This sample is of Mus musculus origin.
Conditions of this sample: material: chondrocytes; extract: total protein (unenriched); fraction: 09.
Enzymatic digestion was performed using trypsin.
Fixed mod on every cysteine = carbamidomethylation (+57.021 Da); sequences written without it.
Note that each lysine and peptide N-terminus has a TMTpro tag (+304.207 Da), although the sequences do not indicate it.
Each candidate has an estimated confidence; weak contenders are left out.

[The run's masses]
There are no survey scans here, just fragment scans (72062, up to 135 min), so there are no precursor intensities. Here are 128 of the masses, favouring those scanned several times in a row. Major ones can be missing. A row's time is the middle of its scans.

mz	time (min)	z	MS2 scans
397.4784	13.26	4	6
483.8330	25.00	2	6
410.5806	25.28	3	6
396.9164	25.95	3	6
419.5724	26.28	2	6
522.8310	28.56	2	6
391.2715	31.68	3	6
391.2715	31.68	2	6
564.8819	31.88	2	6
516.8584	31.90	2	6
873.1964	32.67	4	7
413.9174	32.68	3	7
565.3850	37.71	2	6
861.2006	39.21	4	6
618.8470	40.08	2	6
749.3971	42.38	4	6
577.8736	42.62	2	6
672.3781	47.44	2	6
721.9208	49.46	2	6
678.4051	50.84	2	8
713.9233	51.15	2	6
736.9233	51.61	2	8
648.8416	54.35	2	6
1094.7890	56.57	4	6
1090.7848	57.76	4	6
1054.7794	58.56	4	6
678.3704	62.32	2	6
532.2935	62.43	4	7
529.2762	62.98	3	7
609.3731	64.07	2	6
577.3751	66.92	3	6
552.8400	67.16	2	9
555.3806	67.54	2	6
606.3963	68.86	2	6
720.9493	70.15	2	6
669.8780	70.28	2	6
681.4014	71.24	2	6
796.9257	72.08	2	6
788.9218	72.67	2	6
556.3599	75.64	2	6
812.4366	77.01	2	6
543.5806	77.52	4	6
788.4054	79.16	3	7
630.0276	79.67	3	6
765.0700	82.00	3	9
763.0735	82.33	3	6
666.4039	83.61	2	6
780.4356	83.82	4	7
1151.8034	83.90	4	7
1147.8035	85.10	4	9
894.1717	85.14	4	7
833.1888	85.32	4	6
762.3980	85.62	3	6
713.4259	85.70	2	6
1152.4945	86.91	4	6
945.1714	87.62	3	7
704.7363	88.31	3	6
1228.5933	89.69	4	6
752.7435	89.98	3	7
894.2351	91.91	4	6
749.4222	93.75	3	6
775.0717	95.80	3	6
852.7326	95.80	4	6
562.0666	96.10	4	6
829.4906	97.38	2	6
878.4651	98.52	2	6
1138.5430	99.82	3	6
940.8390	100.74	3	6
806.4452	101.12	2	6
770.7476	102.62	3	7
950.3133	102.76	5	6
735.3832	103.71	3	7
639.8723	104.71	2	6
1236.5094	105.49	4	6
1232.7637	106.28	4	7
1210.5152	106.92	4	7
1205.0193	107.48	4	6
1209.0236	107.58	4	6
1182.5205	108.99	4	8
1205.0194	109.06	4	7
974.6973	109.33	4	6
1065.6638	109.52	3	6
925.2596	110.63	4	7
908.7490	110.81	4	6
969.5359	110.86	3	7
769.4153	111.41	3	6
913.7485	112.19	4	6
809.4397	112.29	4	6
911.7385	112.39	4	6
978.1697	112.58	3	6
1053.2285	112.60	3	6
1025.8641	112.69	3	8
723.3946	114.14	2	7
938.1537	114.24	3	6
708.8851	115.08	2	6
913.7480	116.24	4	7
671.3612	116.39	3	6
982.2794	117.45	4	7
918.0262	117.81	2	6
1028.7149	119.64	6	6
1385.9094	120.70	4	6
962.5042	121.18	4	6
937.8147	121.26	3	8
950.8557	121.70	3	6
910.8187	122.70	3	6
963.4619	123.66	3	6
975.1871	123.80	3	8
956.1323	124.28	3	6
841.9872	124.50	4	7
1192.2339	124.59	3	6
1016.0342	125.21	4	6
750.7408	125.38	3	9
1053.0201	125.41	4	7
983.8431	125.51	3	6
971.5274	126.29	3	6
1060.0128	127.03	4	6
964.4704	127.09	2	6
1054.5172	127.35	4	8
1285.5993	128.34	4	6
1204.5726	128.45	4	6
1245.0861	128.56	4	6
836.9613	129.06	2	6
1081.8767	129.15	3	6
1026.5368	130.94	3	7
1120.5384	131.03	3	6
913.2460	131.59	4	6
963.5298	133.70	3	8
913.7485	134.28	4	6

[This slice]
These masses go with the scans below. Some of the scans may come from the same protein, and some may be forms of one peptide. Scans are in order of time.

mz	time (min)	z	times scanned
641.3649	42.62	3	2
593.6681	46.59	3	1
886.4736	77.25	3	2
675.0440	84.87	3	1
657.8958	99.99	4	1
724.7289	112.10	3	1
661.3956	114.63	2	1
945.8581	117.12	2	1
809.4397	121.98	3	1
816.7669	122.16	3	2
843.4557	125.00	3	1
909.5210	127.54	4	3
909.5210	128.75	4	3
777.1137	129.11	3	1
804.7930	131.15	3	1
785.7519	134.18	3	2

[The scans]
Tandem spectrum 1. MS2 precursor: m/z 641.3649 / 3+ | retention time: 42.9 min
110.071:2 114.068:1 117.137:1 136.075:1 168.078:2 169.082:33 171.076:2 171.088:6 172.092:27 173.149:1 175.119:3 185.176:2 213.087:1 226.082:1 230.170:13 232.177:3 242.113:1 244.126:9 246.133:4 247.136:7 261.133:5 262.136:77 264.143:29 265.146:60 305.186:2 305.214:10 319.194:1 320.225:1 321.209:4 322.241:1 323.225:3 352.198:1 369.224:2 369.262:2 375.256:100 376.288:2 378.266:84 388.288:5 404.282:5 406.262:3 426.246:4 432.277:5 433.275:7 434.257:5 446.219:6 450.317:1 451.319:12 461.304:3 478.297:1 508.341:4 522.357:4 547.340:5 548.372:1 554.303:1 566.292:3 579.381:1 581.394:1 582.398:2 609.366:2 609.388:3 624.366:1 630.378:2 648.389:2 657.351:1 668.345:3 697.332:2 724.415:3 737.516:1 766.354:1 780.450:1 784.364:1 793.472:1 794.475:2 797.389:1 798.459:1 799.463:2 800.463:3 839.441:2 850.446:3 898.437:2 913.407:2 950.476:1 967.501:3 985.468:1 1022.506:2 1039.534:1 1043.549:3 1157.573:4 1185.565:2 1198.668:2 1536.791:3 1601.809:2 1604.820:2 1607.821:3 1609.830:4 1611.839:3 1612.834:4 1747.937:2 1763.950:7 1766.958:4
Likeliest peptide: KW[Dioxidation]QDDTGK
Posterior probability: 0.40
Competing matches: none
Ions assigned: 305.214 -> whole tag, 369.262 -> b1^2, 451.319 -> y1, 478.297 -> b2^2, 508.341 -> y2, 609.388 -> y3, 657.351 -> b5^2, 724.415 -> y4, 737.516 -> b1, 839.441 -> y5, 950.476 -> y6-NH3, 967.501 -> y6, 1185.565 -> y7, 1198.668 -> b4

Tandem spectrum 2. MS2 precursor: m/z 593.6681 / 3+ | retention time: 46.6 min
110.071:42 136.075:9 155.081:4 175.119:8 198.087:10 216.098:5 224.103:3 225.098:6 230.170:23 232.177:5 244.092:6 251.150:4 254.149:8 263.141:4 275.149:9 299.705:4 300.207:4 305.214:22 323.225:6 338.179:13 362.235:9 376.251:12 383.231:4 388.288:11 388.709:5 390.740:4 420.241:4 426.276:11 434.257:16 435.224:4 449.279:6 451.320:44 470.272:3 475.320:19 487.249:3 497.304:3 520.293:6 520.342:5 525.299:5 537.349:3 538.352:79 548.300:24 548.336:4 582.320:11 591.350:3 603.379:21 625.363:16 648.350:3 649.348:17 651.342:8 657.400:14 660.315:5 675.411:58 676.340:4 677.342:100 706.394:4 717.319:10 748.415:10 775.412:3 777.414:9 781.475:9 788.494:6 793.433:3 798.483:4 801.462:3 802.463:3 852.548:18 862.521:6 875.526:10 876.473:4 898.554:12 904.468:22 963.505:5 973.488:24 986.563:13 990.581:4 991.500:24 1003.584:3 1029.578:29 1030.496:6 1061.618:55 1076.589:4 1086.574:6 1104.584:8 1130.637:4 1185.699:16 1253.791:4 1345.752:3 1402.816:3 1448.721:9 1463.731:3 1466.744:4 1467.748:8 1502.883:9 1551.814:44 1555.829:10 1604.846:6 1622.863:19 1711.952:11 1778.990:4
Likeliest peptide: ENEVQSLHSK
Posterior probability: 0.99
Competing matches: none
Ions assigned: 110.071 -> imm H, 198.087 -> int QS-H2O, 216.098 -> int QS, 225.098 -> int HS, 244.092 -> int NE, 251.150 -> int LH, 305.214 -> whole tag, 338.179 -> int SLH, 434.257 -> b1, 451.320 -> y1, 520.342 -> y2-H2O, 538.352 -> y2, 548.300 -> b2, 649.348 -> a3, 657.400 -> y3-H2O, 660.315 -> b3-NH3, 675.411 -> y3, 677.342 -> b3, 788.494 -> y4, 875.526 -> y5, 876.473 -> a5, 904.468 -> b5, 963.505 -> a6, 973.488 -> b6-H2O, 986.563 -> y6-NH3, 991.500 -> b6, 1003.584 -> y6, 1076.589 -> a7, 1086.574 -> b7-H2O, 1104.584 -> b7, 1778.990 -> precursor

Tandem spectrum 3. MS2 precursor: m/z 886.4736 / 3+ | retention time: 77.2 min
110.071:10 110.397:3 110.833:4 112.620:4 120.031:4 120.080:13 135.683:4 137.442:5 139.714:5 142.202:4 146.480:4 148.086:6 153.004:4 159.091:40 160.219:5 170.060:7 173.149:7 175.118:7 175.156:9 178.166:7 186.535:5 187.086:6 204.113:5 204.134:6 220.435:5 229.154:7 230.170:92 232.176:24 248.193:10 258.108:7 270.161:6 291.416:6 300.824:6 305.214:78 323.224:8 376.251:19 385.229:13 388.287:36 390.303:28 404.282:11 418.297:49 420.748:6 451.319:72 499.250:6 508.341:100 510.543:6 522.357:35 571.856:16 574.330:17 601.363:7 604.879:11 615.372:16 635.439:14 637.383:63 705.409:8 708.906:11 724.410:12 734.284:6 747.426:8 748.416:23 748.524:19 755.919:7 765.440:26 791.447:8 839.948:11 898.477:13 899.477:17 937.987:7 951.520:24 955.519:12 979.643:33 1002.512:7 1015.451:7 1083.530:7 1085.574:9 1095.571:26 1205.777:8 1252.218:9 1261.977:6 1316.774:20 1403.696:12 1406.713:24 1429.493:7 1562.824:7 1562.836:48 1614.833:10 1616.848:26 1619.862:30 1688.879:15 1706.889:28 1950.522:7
Likeliest peptide: LKEYSSMDGSWQEGK
Posterior probability: 0.99
Competing matches: none
Ions assigned: 159.091 -> imm W, 258.108 -> int QE, 305.214 -> whole tag, 390.303 -> a1, 418.297 -> b1, 451.319 -> y1, 508.341 -> y2, 571.856 -> b4^2, 615.372 -> b5^2, 637.383 -> y3, 724.410 -> b7^2, 747.426 -> y4-H2O, 748.416 -> y4-NH3, 765.440 -> y4, 937.987 -> b11-H2O^2, 951.520 -> y5, 979.643 -> b3, 1002.512 -> b12-NH3^2, 1095.571 -> y7, 1316.774 -> b6, 1562.836 -> b8, 1619.862 -> b9, 1688.879 -> b10-H2O, 1706.889 -> b10

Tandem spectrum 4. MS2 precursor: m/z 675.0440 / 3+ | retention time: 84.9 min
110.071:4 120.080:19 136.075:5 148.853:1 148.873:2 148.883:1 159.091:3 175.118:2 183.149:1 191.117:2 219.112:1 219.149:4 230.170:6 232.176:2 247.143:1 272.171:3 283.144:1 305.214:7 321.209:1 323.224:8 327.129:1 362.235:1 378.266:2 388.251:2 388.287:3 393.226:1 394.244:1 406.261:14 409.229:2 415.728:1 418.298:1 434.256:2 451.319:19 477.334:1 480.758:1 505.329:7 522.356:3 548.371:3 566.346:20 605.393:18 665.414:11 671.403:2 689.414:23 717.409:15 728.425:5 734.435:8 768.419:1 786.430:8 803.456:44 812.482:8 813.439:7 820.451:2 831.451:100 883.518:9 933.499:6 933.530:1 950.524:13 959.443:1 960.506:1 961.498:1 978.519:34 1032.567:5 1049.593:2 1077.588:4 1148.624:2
Likeliest peptide: none found

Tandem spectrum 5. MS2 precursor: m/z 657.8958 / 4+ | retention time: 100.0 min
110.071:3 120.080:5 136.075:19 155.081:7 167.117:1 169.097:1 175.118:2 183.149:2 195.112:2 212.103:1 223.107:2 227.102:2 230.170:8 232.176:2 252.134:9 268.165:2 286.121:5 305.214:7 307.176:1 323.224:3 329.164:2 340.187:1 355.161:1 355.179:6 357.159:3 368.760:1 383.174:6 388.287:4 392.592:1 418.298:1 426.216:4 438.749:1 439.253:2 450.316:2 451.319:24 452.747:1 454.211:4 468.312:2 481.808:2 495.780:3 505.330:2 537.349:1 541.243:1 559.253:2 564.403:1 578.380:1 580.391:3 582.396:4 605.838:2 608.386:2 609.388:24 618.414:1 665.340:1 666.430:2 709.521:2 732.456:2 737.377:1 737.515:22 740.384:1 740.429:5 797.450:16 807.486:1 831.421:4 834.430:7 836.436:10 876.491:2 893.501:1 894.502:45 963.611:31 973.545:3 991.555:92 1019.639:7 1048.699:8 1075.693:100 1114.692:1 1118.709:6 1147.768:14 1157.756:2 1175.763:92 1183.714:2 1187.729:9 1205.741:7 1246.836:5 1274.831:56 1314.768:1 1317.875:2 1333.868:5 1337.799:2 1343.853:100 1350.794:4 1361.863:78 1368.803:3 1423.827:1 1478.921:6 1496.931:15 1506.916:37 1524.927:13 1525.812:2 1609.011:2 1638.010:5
Likeliest peptide: KPELVVSYLPPGMASK
Posterior probability: 0.99
Competing matches: none
Ions assigned: 136.075 -> imm Y, 155.081 -> int PG, 167.117 -> int PP-CO, 195.112 -> int PP, 227.102 -> int PE, 252.134 -> int PPG, 286.121 -> int PGM, 305.214 -> whole tag, 340.187 -> int PEL, 357.159 -> int PGMA, 383.174 -> int PPGM, 438.749 -> y6-H2O^2, 439.253 -> int PELV, 451.319 -> y1, 454.211 -> int PPGMA, 541.243 -> int PPGMAS, 609.388 -> y3, 709.521 -> a1, 737.515 -> b1, 740.429 -> y4, 797.450 -> y5, 876.491 -> y6-H2O, 894.502 -> y6, 963.611 -> b3, 973.545 -> y7-H2O, 991.555 -> y7, 1147.768 -> a5, 1157.756 -> b5-H2O, 1175.763 -> b5, 1246.836 -> a6, 1274.831 -> b6, 1333.868 -> a7, 1343.853 -> b7-H2O, 1361.863 -> b7, 1496.931 -> a8, 1506.916 -> b8-H2O, 1524.927 -> b8, 1638.010 -> b9

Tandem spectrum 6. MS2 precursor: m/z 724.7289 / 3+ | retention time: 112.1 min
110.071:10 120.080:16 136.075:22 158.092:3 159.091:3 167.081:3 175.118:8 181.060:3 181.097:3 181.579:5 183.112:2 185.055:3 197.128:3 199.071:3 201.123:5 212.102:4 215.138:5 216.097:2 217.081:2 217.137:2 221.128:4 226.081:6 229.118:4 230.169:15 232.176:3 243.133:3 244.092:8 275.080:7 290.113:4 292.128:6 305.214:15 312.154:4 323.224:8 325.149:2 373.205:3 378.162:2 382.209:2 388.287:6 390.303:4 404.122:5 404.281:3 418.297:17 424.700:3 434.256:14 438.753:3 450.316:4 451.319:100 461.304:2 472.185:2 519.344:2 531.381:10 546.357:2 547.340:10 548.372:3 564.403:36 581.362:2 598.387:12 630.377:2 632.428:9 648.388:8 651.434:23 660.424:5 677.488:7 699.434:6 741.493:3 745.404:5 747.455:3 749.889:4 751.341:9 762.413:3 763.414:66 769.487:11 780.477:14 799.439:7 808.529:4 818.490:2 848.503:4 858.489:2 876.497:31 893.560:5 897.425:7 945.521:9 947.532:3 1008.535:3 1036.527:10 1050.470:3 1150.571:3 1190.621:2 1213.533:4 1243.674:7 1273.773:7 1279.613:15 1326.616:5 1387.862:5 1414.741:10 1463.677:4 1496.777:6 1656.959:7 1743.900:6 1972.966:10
Likeliest peptide: EITDLCNELESLK
Posterior probability: 0.99
Competing matches: none
Ions assigned: 183.112 -> int SL-H2O, 197.128 -> int IT-H2O, 199.071 -> int TD-H2O, 201.123 -> int SL, 215.138 -> int IT, 216.097 -> int NE-CO, 217.081 -> int TD, 226.081 -> int NE-H2O, 229.118 -> int DL, 243.133 -> int EL, 244.092 -> int NE, 275.080 -> int CN, 305.214 -> whole tag, 404.122 -> int CNE, 434.256 -> b1, 451.319 -> y1, 519.344 -> a2, 547.340 -> b2, 564.403 -> y2, 630.377 -> b3-H2O, 648.388 -> b3, 651.434 -> y3, 745.404 -> b4-H2O, 763.414 -> b4, 780.477 -> y4, 848.503 -> a5, 858.489 -> b5-H2O, 876.497 -> b5, 893.560 -> y5, 1008.535 -> a6, 1036.527 -> b6, 1150.571 -> b7, 1279.613 -> b8

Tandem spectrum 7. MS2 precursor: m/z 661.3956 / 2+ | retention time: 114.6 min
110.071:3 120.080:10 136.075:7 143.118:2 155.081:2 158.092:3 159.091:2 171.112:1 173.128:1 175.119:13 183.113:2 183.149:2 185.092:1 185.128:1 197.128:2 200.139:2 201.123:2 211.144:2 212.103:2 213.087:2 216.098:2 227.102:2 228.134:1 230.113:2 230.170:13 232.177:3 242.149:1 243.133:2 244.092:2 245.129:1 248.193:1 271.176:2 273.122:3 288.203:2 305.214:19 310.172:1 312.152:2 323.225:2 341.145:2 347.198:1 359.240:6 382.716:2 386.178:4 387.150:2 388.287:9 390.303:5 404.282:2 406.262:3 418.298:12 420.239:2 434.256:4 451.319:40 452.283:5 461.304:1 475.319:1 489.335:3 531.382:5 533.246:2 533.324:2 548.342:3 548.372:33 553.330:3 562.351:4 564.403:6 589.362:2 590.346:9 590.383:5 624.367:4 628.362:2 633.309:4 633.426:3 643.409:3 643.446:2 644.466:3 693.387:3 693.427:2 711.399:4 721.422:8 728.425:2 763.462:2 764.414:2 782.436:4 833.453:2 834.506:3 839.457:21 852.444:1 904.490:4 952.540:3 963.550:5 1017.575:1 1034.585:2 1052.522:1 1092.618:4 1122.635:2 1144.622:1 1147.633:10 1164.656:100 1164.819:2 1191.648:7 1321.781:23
Likeliest peptide: LATMLEALR
Posterior probability: 0.90
Competing matches: none
Ions assigned: 158.092 -> y1-NH3, 175.119 -> y1, 271.176 -> y2-NH3, 288.203 -> y2, 305.214 -> whole tag, 359.240 -> y3, 390.303 -> a1, 418.298 -> b1, 489.335 -> b2, 590.383 -> b3, 693.427 -> a4, 721.422 -> b4, 833.453 -> y7, 834.506 -> b5, 904.490 -> y8, 963.550 -> b6, 1034.585 -> b7, 1321.781 -> precursor

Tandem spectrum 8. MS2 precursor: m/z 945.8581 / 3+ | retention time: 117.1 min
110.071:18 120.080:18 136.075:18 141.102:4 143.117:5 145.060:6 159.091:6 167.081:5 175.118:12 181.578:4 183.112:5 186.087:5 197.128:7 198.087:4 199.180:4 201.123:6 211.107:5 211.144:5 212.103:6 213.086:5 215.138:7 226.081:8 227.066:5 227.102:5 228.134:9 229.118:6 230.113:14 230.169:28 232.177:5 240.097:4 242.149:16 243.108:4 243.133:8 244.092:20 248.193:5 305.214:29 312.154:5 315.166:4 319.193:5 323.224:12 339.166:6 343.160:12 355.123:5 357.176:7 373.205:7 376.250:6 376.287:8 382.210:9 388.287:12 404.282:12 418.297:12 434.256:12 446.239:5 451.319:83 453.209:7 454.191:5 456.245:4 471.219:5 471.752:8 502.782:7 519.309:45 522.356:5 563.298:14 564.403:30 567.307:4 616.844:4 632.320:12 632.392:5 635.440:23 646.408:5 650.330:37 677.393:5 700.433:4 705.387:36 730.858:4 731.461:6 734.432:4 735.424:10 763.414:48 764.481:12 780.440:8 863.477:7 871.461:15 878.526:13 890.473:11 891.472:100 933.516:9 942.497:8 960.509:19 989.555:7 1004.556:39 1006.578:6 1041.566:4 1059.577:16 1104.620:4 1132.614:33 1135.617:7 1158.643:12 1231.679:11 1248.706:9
Likeliest peptide: EESLQIQVQDILEQNEALK
Posterior probability: 0.99
Competing matches: none
Ions assigned: 183.112 -> int SL-H2O, 201.123 -> int SL, 215.138 -> int LE-CO, 228.134 -> int QV, 229.118 -> int DI, 242.149 -> int LQ, 243.108 -> int QN, 243.133 -> int LE, 244.092 -> int QD, 305.214 -> whole tag, 343.160 -> int VQD, 357.176 -> int QDI, 434.256 -> b1, 451.319 -> y1, 456.245 -> int VQDI, 471.219 -> int QVQD, 563.298 -> b2, 564.403 -> y2, 632.320 -> b3-H2O, 635.440 -> y3, 650.330 -> b3, 735.424 -> a4, 763.414 -> b4, 764.481 -> y4, 863.477 -> a5, 878.526 -> y5, 891.472 -> b5, 989.555 -> y6-NH3, 1004.556 -> b6, 1006.578 -> y6, 1104.620 -> a7, 1132.614 -> b7, 1135.617 -> y7, 1231.679 -> b8, 1248.706 -> y8

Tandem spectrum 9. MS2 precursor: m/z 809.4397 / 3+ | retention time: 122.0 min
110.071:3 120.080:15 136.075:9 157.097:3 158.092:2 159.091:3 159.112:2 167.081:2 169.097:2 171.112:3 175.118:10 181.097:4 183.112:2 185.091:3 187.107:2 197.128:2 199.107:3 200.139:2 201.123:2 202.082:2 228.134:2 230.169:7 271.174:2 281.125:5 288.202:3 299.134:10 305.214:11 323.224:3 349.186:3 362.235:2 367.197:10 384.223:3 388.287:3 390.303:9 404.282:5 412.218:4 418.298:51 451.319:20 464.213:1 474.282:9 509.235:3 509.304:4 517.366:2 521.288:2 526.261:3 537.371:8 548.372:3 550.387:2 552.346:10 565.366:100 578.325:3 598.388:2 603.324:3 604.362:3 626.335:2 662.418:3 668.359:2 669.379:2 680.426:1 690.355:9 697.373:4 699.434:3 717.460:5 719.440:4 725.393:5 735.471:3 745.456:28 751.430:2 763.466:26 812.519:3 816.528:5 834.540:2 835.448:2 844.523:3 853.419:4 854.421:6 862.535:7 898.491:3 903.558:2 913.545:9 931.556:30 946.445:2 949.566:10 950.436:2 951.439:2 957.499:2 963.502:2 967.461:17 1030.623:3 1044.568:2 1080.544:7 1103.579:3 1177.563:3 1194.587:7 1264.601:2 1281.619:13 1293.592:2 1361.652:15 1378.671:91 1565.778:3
Likeliest peptide: LFPTVSVPSNLNYSEWLR
Posterior probability: 0.99
Competing matches: none
Ions assigned: 120.080 -> imm F, 136.075 -> imm Y, 157.097 -> int PS-CO, 158.092 -> y1-NH3, 159.091 -> imm W, 159.112 -> int VS-CO, 167.081 -> int PS-H2O, 169.097 -> int VS-H2O, 171.112 -> int PT-CO, 175.118 -> y1, 181.097 -> int PT-H2O, 183.112 -> int TV-H2O, 185.091 -> int PS, 187.107 -> int VS, 197.128 -> int VP, 199.107 -> int PT, 200.139 -> int NL-CO, 201.123 -> int TV, 202.082 -> int SN, 228.134 -> int NL, 271.174 -> y2-NH3, 281.125 -> int PSN-H2O, 288.202 -> y2, 299.134 -> int PSN, 305.214 -> whole tag, 390.303 -> a1, 412.218 -> int PSNL, 418.298 -> b1, 474.282 -> y3, 526.261 -> int PSNLN, 537.371 -> a2, 565.366 -> b2, 603.324 -> y4, 662.418 -> b3, 690.355 -> y5, 735.471 -> a4, 745.456 -> b4-H2O, 763.466 -> b4, 834.540 -> a5, 844.523 -> b5-H2O, 853.419 -> y6, 862.535 -> b5, 931.556 -> b6-H2O, 949.566 -> b6, 950.436 -> y7-NH3, 967.461 -> y7, 1030.623 -> b7-H2O, 1080.544 -> y8, 1177.563 -> y9-NH3, 1194.587 -> y9, 1264.601 -> y10-NH3, 1281.619 -> y10, 1361.652 -> y11-NH3, 1378.671 -> y11

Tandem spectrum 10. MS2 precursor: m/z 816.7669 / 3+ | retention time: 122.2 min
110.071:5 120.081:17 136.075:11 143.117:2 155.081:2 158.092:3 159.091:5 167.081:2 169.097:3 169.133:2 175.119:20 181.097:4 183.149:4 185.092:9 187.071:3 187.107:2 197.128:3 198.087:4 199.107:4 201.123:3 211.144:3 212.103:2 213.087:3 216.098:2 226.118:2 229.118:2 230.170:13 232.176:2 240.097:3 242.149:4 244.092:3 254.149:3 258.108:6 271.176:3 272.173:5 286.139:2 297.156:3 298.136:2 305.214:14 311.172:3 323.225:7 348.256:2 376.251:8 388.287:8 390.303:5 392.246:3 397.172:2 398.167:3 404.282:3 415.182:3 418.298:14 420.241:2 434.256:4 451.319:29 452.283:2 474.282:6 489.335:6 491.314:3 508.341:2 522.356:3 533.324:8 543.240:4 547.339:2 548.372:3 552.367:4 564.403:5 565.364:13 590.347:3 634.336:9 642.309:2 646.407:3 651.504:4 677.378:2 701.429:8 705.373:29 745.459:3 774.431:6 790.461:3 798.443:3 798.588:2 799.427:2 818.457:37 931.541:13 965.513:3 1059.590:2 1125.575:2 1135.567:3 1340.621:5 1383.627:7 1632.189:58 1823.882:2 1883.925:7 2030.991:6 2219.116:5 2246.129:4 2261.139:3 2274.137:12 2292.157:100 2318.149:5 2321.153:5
Likeliest peptide: LFPTVSVPSNLNYSEWLR plus a sodium ion in place of a proton (+21.982 Da), site not determined
Posterior probability: 0.40
Competing matches: none
Ions assigned: 120.081 -> imm F, 136.075 -> imm Y, 158.092 -> y1-NH3, 159.091 -> imm W, 175.119 -> y1, 271.176 -> y2-NH3, 305.214 -> whole tag, 390.303 -> a1, 418.298 -> b1, 474.282 -> y3, 565.364 -> b2, 745.459 -> b4-H2O, 1383.627 -> y11-NH3, 1883.925 -> y16, 2030.991 -> y17

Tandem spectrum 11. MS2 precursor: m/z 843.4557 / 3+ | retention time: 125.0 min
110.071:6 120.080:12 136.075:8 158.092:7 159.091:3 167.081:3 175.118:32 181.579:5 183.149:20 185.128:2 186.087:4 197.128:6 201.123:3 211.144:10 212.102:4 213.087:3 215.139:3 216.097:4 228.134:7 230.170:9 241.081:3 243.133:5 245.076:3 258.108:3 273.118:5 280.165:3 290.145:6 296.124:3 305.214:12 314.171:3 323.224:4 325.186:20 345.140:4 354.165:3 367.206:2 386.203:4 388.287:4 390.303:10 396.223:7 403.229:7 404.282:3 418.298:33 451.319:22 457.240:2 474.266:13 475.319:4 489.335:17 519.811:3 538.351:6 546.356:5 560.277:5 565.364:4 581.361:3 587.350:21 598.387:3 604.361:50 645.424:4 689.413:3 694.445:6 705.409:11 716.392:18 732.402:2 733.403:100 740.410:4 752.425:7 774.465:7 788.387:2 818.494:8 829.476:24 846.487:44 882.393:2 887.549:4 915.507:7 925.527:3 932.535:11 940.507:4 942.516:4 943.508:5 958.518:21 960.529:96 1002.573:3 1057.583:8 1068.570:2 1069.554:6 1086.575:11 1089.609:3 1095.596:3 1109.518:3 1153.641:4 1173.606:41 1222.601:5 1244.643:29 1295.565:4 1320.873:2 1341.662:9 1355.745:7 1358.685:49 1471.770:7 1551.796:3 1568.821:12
Likeliest peptide: LADELNPLNASQEIELALDR
Posterior probability: 0.99
Competing matches: none
Ions assigned: 158.092 -> y1-NH3, 175.118 -> y1, 183.149 -> int PL-CO, 185.128 -> int LA, 186.087 -> int NA, 211.144 -> int PL, 212.102 -> int NP, 215.139 -> int EL-CO, 216.097 -> int SQ, 228.134 -> int LN, 243.133 -> int EL, 245.076 -> int DE, 258.108 -> int QE, 273.118 -> y2-NH3, 290.145 -> y2, 305.214 -> whole tag, 314.171 -> int ELA, 325.186 -> int LNP, 345.140 -> int SQE, 386.203 -> y3-NH3, 390.303 -> a1, 396.223 -> int PLNA, 403.229 -> y3, 418.298 -> b1, 457.240 -> y4-NH3, 474.266 -> y4, 489.335 -> b2, 587.350 -> y5, 604.361 -> b3, 705.409 -> a4, 716.392 -> y6, 733.403 -> b4, 818.494 -> a5, 829.476 -> y7, 846.487 -> b5, 932.535 -> a6, 940.507 -> y8-H2O, 942.516 -> b6-H2O, 943.508 -> b6-NH3, 958.518 -> y8, 960.529 -> b6, 1057.583 -> b7, 1068.570 -> y9-H2O, 1069.554 -> y9-NH3, 1086.575 -> y9, 1153.641 -> b8-NH3, 1173.606 -> y10, 1244.643 -> y11, 1341.662 -> y12-NH3, 1355.745 -> b10, 1358.685 -> y12, 1471.770 -> y13, 1551.796 -> y14-NH3, 1568.821 -> y14

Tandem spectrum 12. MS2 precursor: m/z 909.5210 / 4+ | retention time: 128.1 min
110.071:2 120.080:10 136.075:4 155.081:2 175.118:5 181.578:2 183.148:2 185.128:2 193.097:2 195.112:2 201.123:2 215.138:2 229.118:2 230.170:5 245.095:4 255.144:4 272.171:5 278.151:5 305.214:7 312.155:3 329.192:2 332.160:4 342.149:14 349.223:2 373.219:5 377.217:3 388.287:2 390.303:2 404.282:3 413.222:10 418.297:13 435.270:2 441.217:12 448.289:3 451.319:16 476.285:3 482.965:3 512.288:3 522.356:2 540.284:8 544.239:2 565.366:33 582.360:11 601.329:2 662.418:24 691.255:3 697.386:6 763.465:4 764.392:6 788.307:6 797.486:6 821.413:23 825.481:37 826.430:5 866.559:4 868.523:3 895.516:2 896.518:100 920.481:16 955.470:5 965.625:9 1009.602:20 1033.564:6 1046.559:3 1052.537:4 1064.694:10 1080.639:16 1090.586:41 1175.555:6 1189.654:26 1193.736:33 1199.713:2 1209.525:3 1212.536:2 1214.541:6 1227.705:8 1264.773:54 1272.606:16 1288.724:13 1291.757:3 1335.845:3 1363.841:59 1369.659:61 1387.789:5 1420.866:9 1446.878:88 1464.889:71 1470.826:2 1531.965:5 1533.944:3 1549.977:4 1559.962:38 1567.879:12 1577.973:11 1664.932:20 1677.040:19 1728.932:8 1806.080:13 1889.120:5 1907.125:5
Likeliest peptide: KEVVEAVTIVETPPM[Oxidation]VVVGIVGYVETPR
Posterior probability: 0.99
Competing matches: none
Ions assigned: 136.075 -> imm Y, 175.118 -> y1, 195.112 -> int PP, 201.123 -> int VT, 215.138 -> int TI, 229.118 -> int EV, 245.095 -> int PM[Oxidation], 255.144 -> y2-NH3, 272.171 -> y2, 305.214 -> whole tag, 342.149 -> int PPM[Oxidation], 373.219 -> y3, 441.217 -> int PPM[Oxidation]V, 540.284 -> int PPM[Oxidation]VV, 601.329 -> y5, 764.392 -> y6, 821.413 -> y7, 866.559 -> b2, 920.481 -> y8, 965.625 -> b3, 1033.564 -> y9, 1064.694 -> b4, 1090.586 -> y10, 1189.654 -> y11, 1193.736 -> b5, 1264.773 -> b6, 1288.724 -> y12, 1335.845 -> a7, 1363.841 -> b7, 1387.789 -> y13, 1446.878 -> b8-H2O, 1464.889 -> b8, 1470.826 -> y14-CH4SO, 1549.977 -> a9, 1559.962 -> b9-H2O, 1567.879 -> y15-CH4SO, 1577.973 -> b9, 1664.932 -> y16-CH4SO, 1677.040 -> b10, 1728.932 -> y16, 1806.080 -> b11, 1889.120 -> b12-H2O, 1907.125 -> b12
Apparently also in the isolation window: LFPYALAFMPPGYEEDMK, 3+, precursor 909.81. Ions: 451.319 -> y1, 565.366 -> b2, 582.360 -> y2, 662.418 -> b3, 697.386 -> y3, 825.481 -> b4, 826.430 -> y4, 896.518 -> b5, 955.470 -> y5, 1009.602 -> b6, 1080.639 -> b7, 1175.555 -> y7, 1227.705 -> b8, 1272.606 -> y8, 1369.659 -> y9

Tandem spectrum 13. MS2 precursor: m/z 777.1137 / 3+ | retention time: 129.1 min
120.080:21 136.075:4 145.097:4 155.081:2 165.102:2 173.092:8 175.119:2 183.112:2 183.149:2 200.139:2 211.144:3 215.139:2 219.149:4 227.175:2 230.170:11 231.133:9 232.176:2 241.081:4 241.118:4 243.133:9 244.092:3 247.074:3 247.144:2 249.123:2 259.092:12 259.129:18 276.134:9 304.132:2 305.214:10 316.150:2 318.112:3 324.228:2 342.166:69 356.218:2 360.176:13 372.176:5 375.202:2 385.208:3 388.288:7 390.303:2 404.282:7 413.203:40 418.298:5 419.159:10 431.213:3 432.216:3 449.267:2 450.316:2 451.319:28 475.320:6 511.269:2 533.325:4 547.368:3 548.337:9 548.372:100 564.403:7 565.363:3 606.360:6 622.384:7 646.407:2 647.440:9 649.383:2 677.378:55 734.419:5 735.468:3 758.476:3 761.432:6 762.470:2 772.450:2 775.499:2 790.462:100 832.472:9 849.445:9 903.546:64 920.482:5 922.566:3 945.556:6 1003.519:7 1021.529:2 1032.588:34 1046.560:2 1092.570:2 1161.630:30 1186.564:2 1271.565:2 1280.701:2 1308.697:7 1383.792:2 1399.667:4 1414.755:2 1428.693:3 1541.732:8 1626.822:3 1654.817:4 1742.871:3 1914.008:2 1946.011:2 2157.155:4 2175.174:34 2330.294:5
Likeliest peptide: GSVELLEEFVFQVPK
Posterior probability: 0.99
Competing matches: none
Ions assigned: 120.080 -> imm F, 215.139 -> int EL-CO, 219.149 -> int FV-CO, 227.175 -> int LL, 241.081 -> int EE-H2O, 243.133 -> int EL, 247.144 -> int FV, 259.092 -> int EE, 276.134 -> int FQ, 305.214 -> whole tag, 316.150 -> int SVE, 324.228 -> y3^2, 356.218 -> int ELL, 372.176 -> int LEE, 375.202 -> int VFQ, 449.267 -> b2, 451.319 -> y1, 548.337 -> b3, 548.372 -> y2, 647.440 -> y3, 649.383 -> a4, 677.378 -> b4, 758.476 -> y4-NH3, 761.432 -> y10-H2O^2, 762.470 -> a5, 772.450 -> b5-H2O, 775.499 -> y4, 790.462 -> b5, 903.546 -> b6, 922.566 -> y5, 1032.588 -> b7, 1161.630 -> b8, 1280.701 -> a9, 1308.697 -> b9

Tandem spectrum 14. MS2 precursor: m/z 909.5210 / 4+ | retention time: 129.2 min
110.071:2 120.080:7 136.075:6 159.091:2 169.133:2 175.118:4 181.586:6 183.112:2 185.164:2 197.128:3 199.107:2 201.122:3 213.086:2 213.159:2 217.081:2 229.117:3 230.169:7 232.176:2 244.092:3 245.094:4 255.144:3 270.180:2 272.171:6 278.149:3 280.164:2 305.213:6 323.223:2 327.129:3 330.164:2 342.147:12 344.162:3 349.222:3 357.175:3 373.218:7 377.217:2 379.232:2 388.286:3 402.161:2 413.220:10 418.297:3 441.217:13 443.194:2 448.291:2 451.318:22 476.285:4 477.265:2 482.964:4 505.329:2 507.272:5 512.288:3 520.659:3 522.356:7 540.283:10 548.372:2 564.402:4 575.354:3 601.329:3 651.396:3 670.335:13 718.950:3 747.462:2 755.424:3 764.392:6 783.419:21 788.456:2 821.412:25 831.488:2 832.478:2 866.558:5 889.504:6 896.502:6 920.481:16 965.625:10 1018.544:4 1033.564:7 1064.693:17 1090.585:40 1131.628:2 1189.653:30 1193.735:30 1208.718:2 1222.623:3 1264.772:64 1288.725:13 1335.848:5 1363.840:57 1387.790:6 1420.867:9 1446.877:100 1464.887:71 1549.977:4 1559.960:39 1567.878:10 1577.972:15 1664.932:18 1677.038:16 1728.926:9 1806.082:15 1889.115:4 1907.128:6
The same precursor as scan 12. Recurring here: that scan's y7, y8, y9, y10, y11, y12, y13 and y16.
Likeliest peptide: KEVVEAVTIVETPPM[Oxidation]VVVGIVGYVETPR
Posterior probability: 0.99
Competing matches: none
Ions assigned: 136.075 -> imm Y, 175.118 -> y1, 183.112 -> int VT-H2O, 185.164 -> int IV-CO, 199.107 -> int TP, 201.122 -> int VT, 213.159 -> int IV, 229.117 -> int EV, 245.094 -> int PM[Oxidation], 255.144 -> y2-NH3, 270.180 -> int VGI, 272.171 -> y2, 305.213 -> whole tag, 330.164 -> int VET, 342.147 -> int PPM[Oxidation], 344.162 -> int PM[Oxidation]V, 373.218 -> y3, 441.217 -> int PPM[Oxidation]V, 443.194 -> int TPPM[Oxidation], 540.283 -> int PPM[Oxidation]VV, 601.329 -> y5, 764.392 -> y6, 821.412 -> y7, 866.558 -> b2, 920.481 -> y8, 965.625 -> b3, 1033.564 -> y9, 1064.693 -> b4, 1090.585 -> y10, 1189.653 -> y11, 1193.735 -> b5, 1264.772 -> b6, 1288.725 -> y12, 1335.848 -> a7, 1363.840 -> b7, 1387.790 -> y13, 1446.877 -> b8-H2O, 1464.887 -> b8, 1549.977 -> a9, 1559.960 -> b9-H2O, 1567.878 -> y15-CH4SO, 1577.972 -> b9, 1664.932 -> y16-CH4SO, 1677.038 -> b10, 1728.926 -> y16, 1806.082 -> b11, 1889.115 -> b12-H2O, 1907.128 -> b12

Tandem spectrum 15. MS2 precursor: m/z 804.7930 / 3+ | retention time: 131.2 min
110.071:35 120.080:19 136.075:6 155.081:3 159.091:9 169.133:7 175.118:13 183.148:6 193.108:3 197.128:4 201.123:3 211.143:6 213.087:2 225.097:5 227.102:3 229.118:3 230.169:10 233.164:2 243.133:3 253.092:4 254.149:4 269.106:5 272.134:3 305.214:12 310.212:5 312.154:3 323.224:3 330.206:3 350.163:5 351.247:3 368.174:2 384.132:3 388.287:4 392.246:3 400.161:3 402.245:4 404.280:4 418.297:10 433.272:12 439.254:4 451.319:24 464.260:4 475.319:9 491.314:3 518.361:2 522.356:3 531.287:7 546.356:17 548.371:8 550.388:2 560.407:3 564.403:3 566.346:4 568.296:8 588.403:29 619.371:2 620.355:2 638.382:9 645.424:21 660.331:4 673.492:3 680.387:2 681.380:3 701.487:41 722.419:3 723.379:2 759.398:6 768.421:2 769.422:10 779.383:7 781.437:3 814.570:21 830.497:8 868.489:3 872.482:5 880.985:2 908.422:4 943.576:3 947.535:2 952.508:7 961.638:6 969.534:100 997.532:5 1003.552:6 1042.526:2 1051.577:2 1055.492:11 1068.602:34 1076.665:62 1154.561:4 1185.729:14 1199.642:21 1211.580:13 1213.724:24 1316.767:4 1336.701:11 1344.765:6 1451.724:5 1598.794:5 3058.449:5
Likeliest peptide: LGLILFDHMVPLVEEINR
Posterior probability: 0.99
Competing matches: none
Ions assigned: 110.071 -> imm H, 120.080 -> imm F, 169.133 -> int VP-CO, 175.118 -> y1, 183.148 -> int PL-CO, 197.128 -> int VP, 201.123 -> int VE-CO, 211.143 -> int PL, 225.097 -> int DH-CO, 229.118 -> int VE, 243.133 -> int EI, 253.092 -> int DH, 269.106 -> int HM, 272.134 -> y2-NH3, 305.214 -> whole tag, 310.212 -> int VPL, 368.174 -> int HMV, 384.132 -> int DHM, 400.161 -> int FDH, 402.245 -> y3, 418.297 -> b1, 439.254 -> int PLVE, 475.319 -> b2, 531.287 -> y4, 560.407 -> a3, 568.296 -> int PLVEE, 588.403 -> b3, 660.331 -> y5, 673.492 -> a4, 681.380 -> int PLVEEI, 701.487 -> b4, 722.419 -> b10^2, 759.398 -> y6, 814.570 -> b5, 872.482 -> y7, 952.508 -> y8-NH3, 961.638 -> b6, 969.534 -> y8, 1051.577 -> y9-NH3, 1068.602 -> y9, 1076.665 -> b7, 1185.729 -> a8, 1199.642 -> y10, 1213.724 -> b8, 1316.767 -> a9, 1336.701 -> y11, 1344.765 -> b9, 1451.724 -> y12, 1598.794 -> y13
Apparently also in the isolation window: SVFMVEISPLENAIETMQLTNDK, 4+, precursor 805.18. Ions: 451.319 -> y1, 491.314 -> b2, 566.346 -> y2, 638.382 -> b3, 680.387 -> y3, 769.422 -> b4, 781.437 -> y4, 868.489 -> b5, 997.532 -> b6

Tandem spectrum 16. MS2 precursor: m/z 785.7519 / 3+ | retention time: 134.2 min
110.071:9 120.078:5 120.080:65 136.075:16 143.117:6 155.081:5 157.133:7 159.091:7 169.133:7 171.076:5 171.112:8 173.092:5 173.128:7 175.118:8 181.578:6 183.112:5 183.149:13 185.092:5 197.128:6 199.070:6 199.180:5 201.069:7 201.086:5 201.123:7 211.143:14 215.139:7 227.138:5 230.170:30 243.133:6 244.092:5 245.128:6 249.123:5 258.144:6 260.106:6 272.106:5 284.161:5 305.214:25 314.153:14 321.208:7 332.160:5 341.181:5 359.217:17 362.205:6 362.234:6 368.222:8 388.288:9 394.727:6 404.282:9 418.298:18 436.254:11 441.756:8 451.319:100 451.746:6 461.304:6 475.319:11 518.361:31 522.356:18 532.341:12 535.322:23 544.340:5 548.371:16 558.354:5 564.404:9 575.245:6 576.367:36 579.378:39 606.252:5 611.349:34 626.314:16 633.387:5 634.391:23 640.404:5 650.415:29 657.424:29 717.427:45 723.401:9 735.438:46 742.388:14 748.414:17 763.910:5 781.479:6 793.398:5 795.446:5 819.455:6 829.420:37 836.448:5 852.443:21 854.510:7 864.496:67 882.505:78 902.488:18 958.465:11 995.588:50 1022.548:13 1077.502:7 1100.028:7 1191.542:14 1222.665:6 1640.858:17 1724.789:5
Likeliest peptide: MVVTFLMSALESMCK
Posterior probability: 0.99
Competing matches: none
Ions assigned: 120.080 -> imm F, 173.128 -> int VT-CO, 183.112 -> int VT-H2O, 201.123 -> int VT, 215.139 -> int LE-CO, 243.133 -> int LE, 249.123 -> int TF, 305.214 -> whole tag, 314.153 -> int LMS-H2O, 332.160 -> int LMS, 362.205 -> int TFL, 436.254 -> b1, 451.319 -> y1, 535.322 -> b2, 611.349 -> y2, 634.391 -> b3, 717.427 -> b4-H2O, 735.438 -> b4, 742.388 -> y3, 829.420 -> y4, 854.510 -> a5, 864.496 -> b5-H2O, 882.505 -> b5, 958.465 -> y5, 995.588 -> b6
Apparently also in the isolation window: GTLMELGISPIVTSGLIM[Oxidation]QLLAGAK, 4+, precursor 785.21. Ions: 522.356 -> y2, 576.367 -> b3, 579.378 -> y3, 650.415 -> y4, 836.448 -> b5

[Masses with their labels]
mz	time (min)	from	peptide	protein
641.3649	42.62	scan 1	KW[Dioxidation]QDDTGK (only a guess)	Rpl3, if the peptide is right
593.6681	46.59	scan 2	ENEVQSLHSK	Ktn1
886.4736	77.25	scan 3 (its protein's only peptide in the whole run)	LKEYSSMDGSWQEGK	Sgpl1 (rests on one peptide)
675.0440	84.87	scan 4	not assigned	-
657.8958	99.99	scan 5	KPELVVSYLPPGMASK	Gtf2i
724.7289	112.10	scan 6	EITDLCNELESLK	Ktn1
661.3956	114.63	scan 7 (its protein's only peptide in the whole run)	LATMLEALR	Cavin3 (rests on one peptide)
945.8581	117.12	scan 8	EESLQIQVQDILEQNEALK	Ktn1
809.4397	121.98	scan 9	LFPTVSVPSNLNYSEWLR	Ktn1
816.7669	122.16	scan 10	LFPTVSVPSNLNYSEWLR with a sodium ion in place of a proton (+21.982 Da); the site is not settled (only a guess)	Ktn1, if the peptide is right
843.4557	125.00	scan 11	LADELNPLNASQEIELALDR	Ints15
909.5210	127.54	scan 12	KEVVEAVTIVETPPM[Oxidation]VVVGIVGYVETPR	Rpl3
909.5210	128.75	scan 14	KEVVEAVTIVETPPM[Oxidation]VVVGIVGYVETPR	Rpl3
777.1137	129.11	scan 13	GSVELLEEFVFQVPK	Ints15
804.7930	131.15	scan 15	LGLILFDHMVPLVEEINR	Ints15
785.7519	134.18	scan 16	MVVTFLMSALESMCK	Gtf2i (or a close relative)

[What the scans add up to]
- Scans 2, 6, 8 and 9: 4 peptides of Kinectin (Ktn1, Q61595). These scans cover residues 529-538, 567-585, 983-995 and 1055-1072 of its 1327 residues. Scan 10 may belong here too.
- Scans 5 and 16: 2 peptides of General transcription factor II-I (Gtf2i, Q9ESZ8). These scans cover residues 21-35 and 645-660 of its 998 residues. 1 of the peptides could also come from a close relative.
- Scans 11, 13 and 15: 3 peptides of Integrator complex subunit 15 (Ints15, Q8BGA7). These scans cover residues 43-57 and 313-350 of its 448 residues.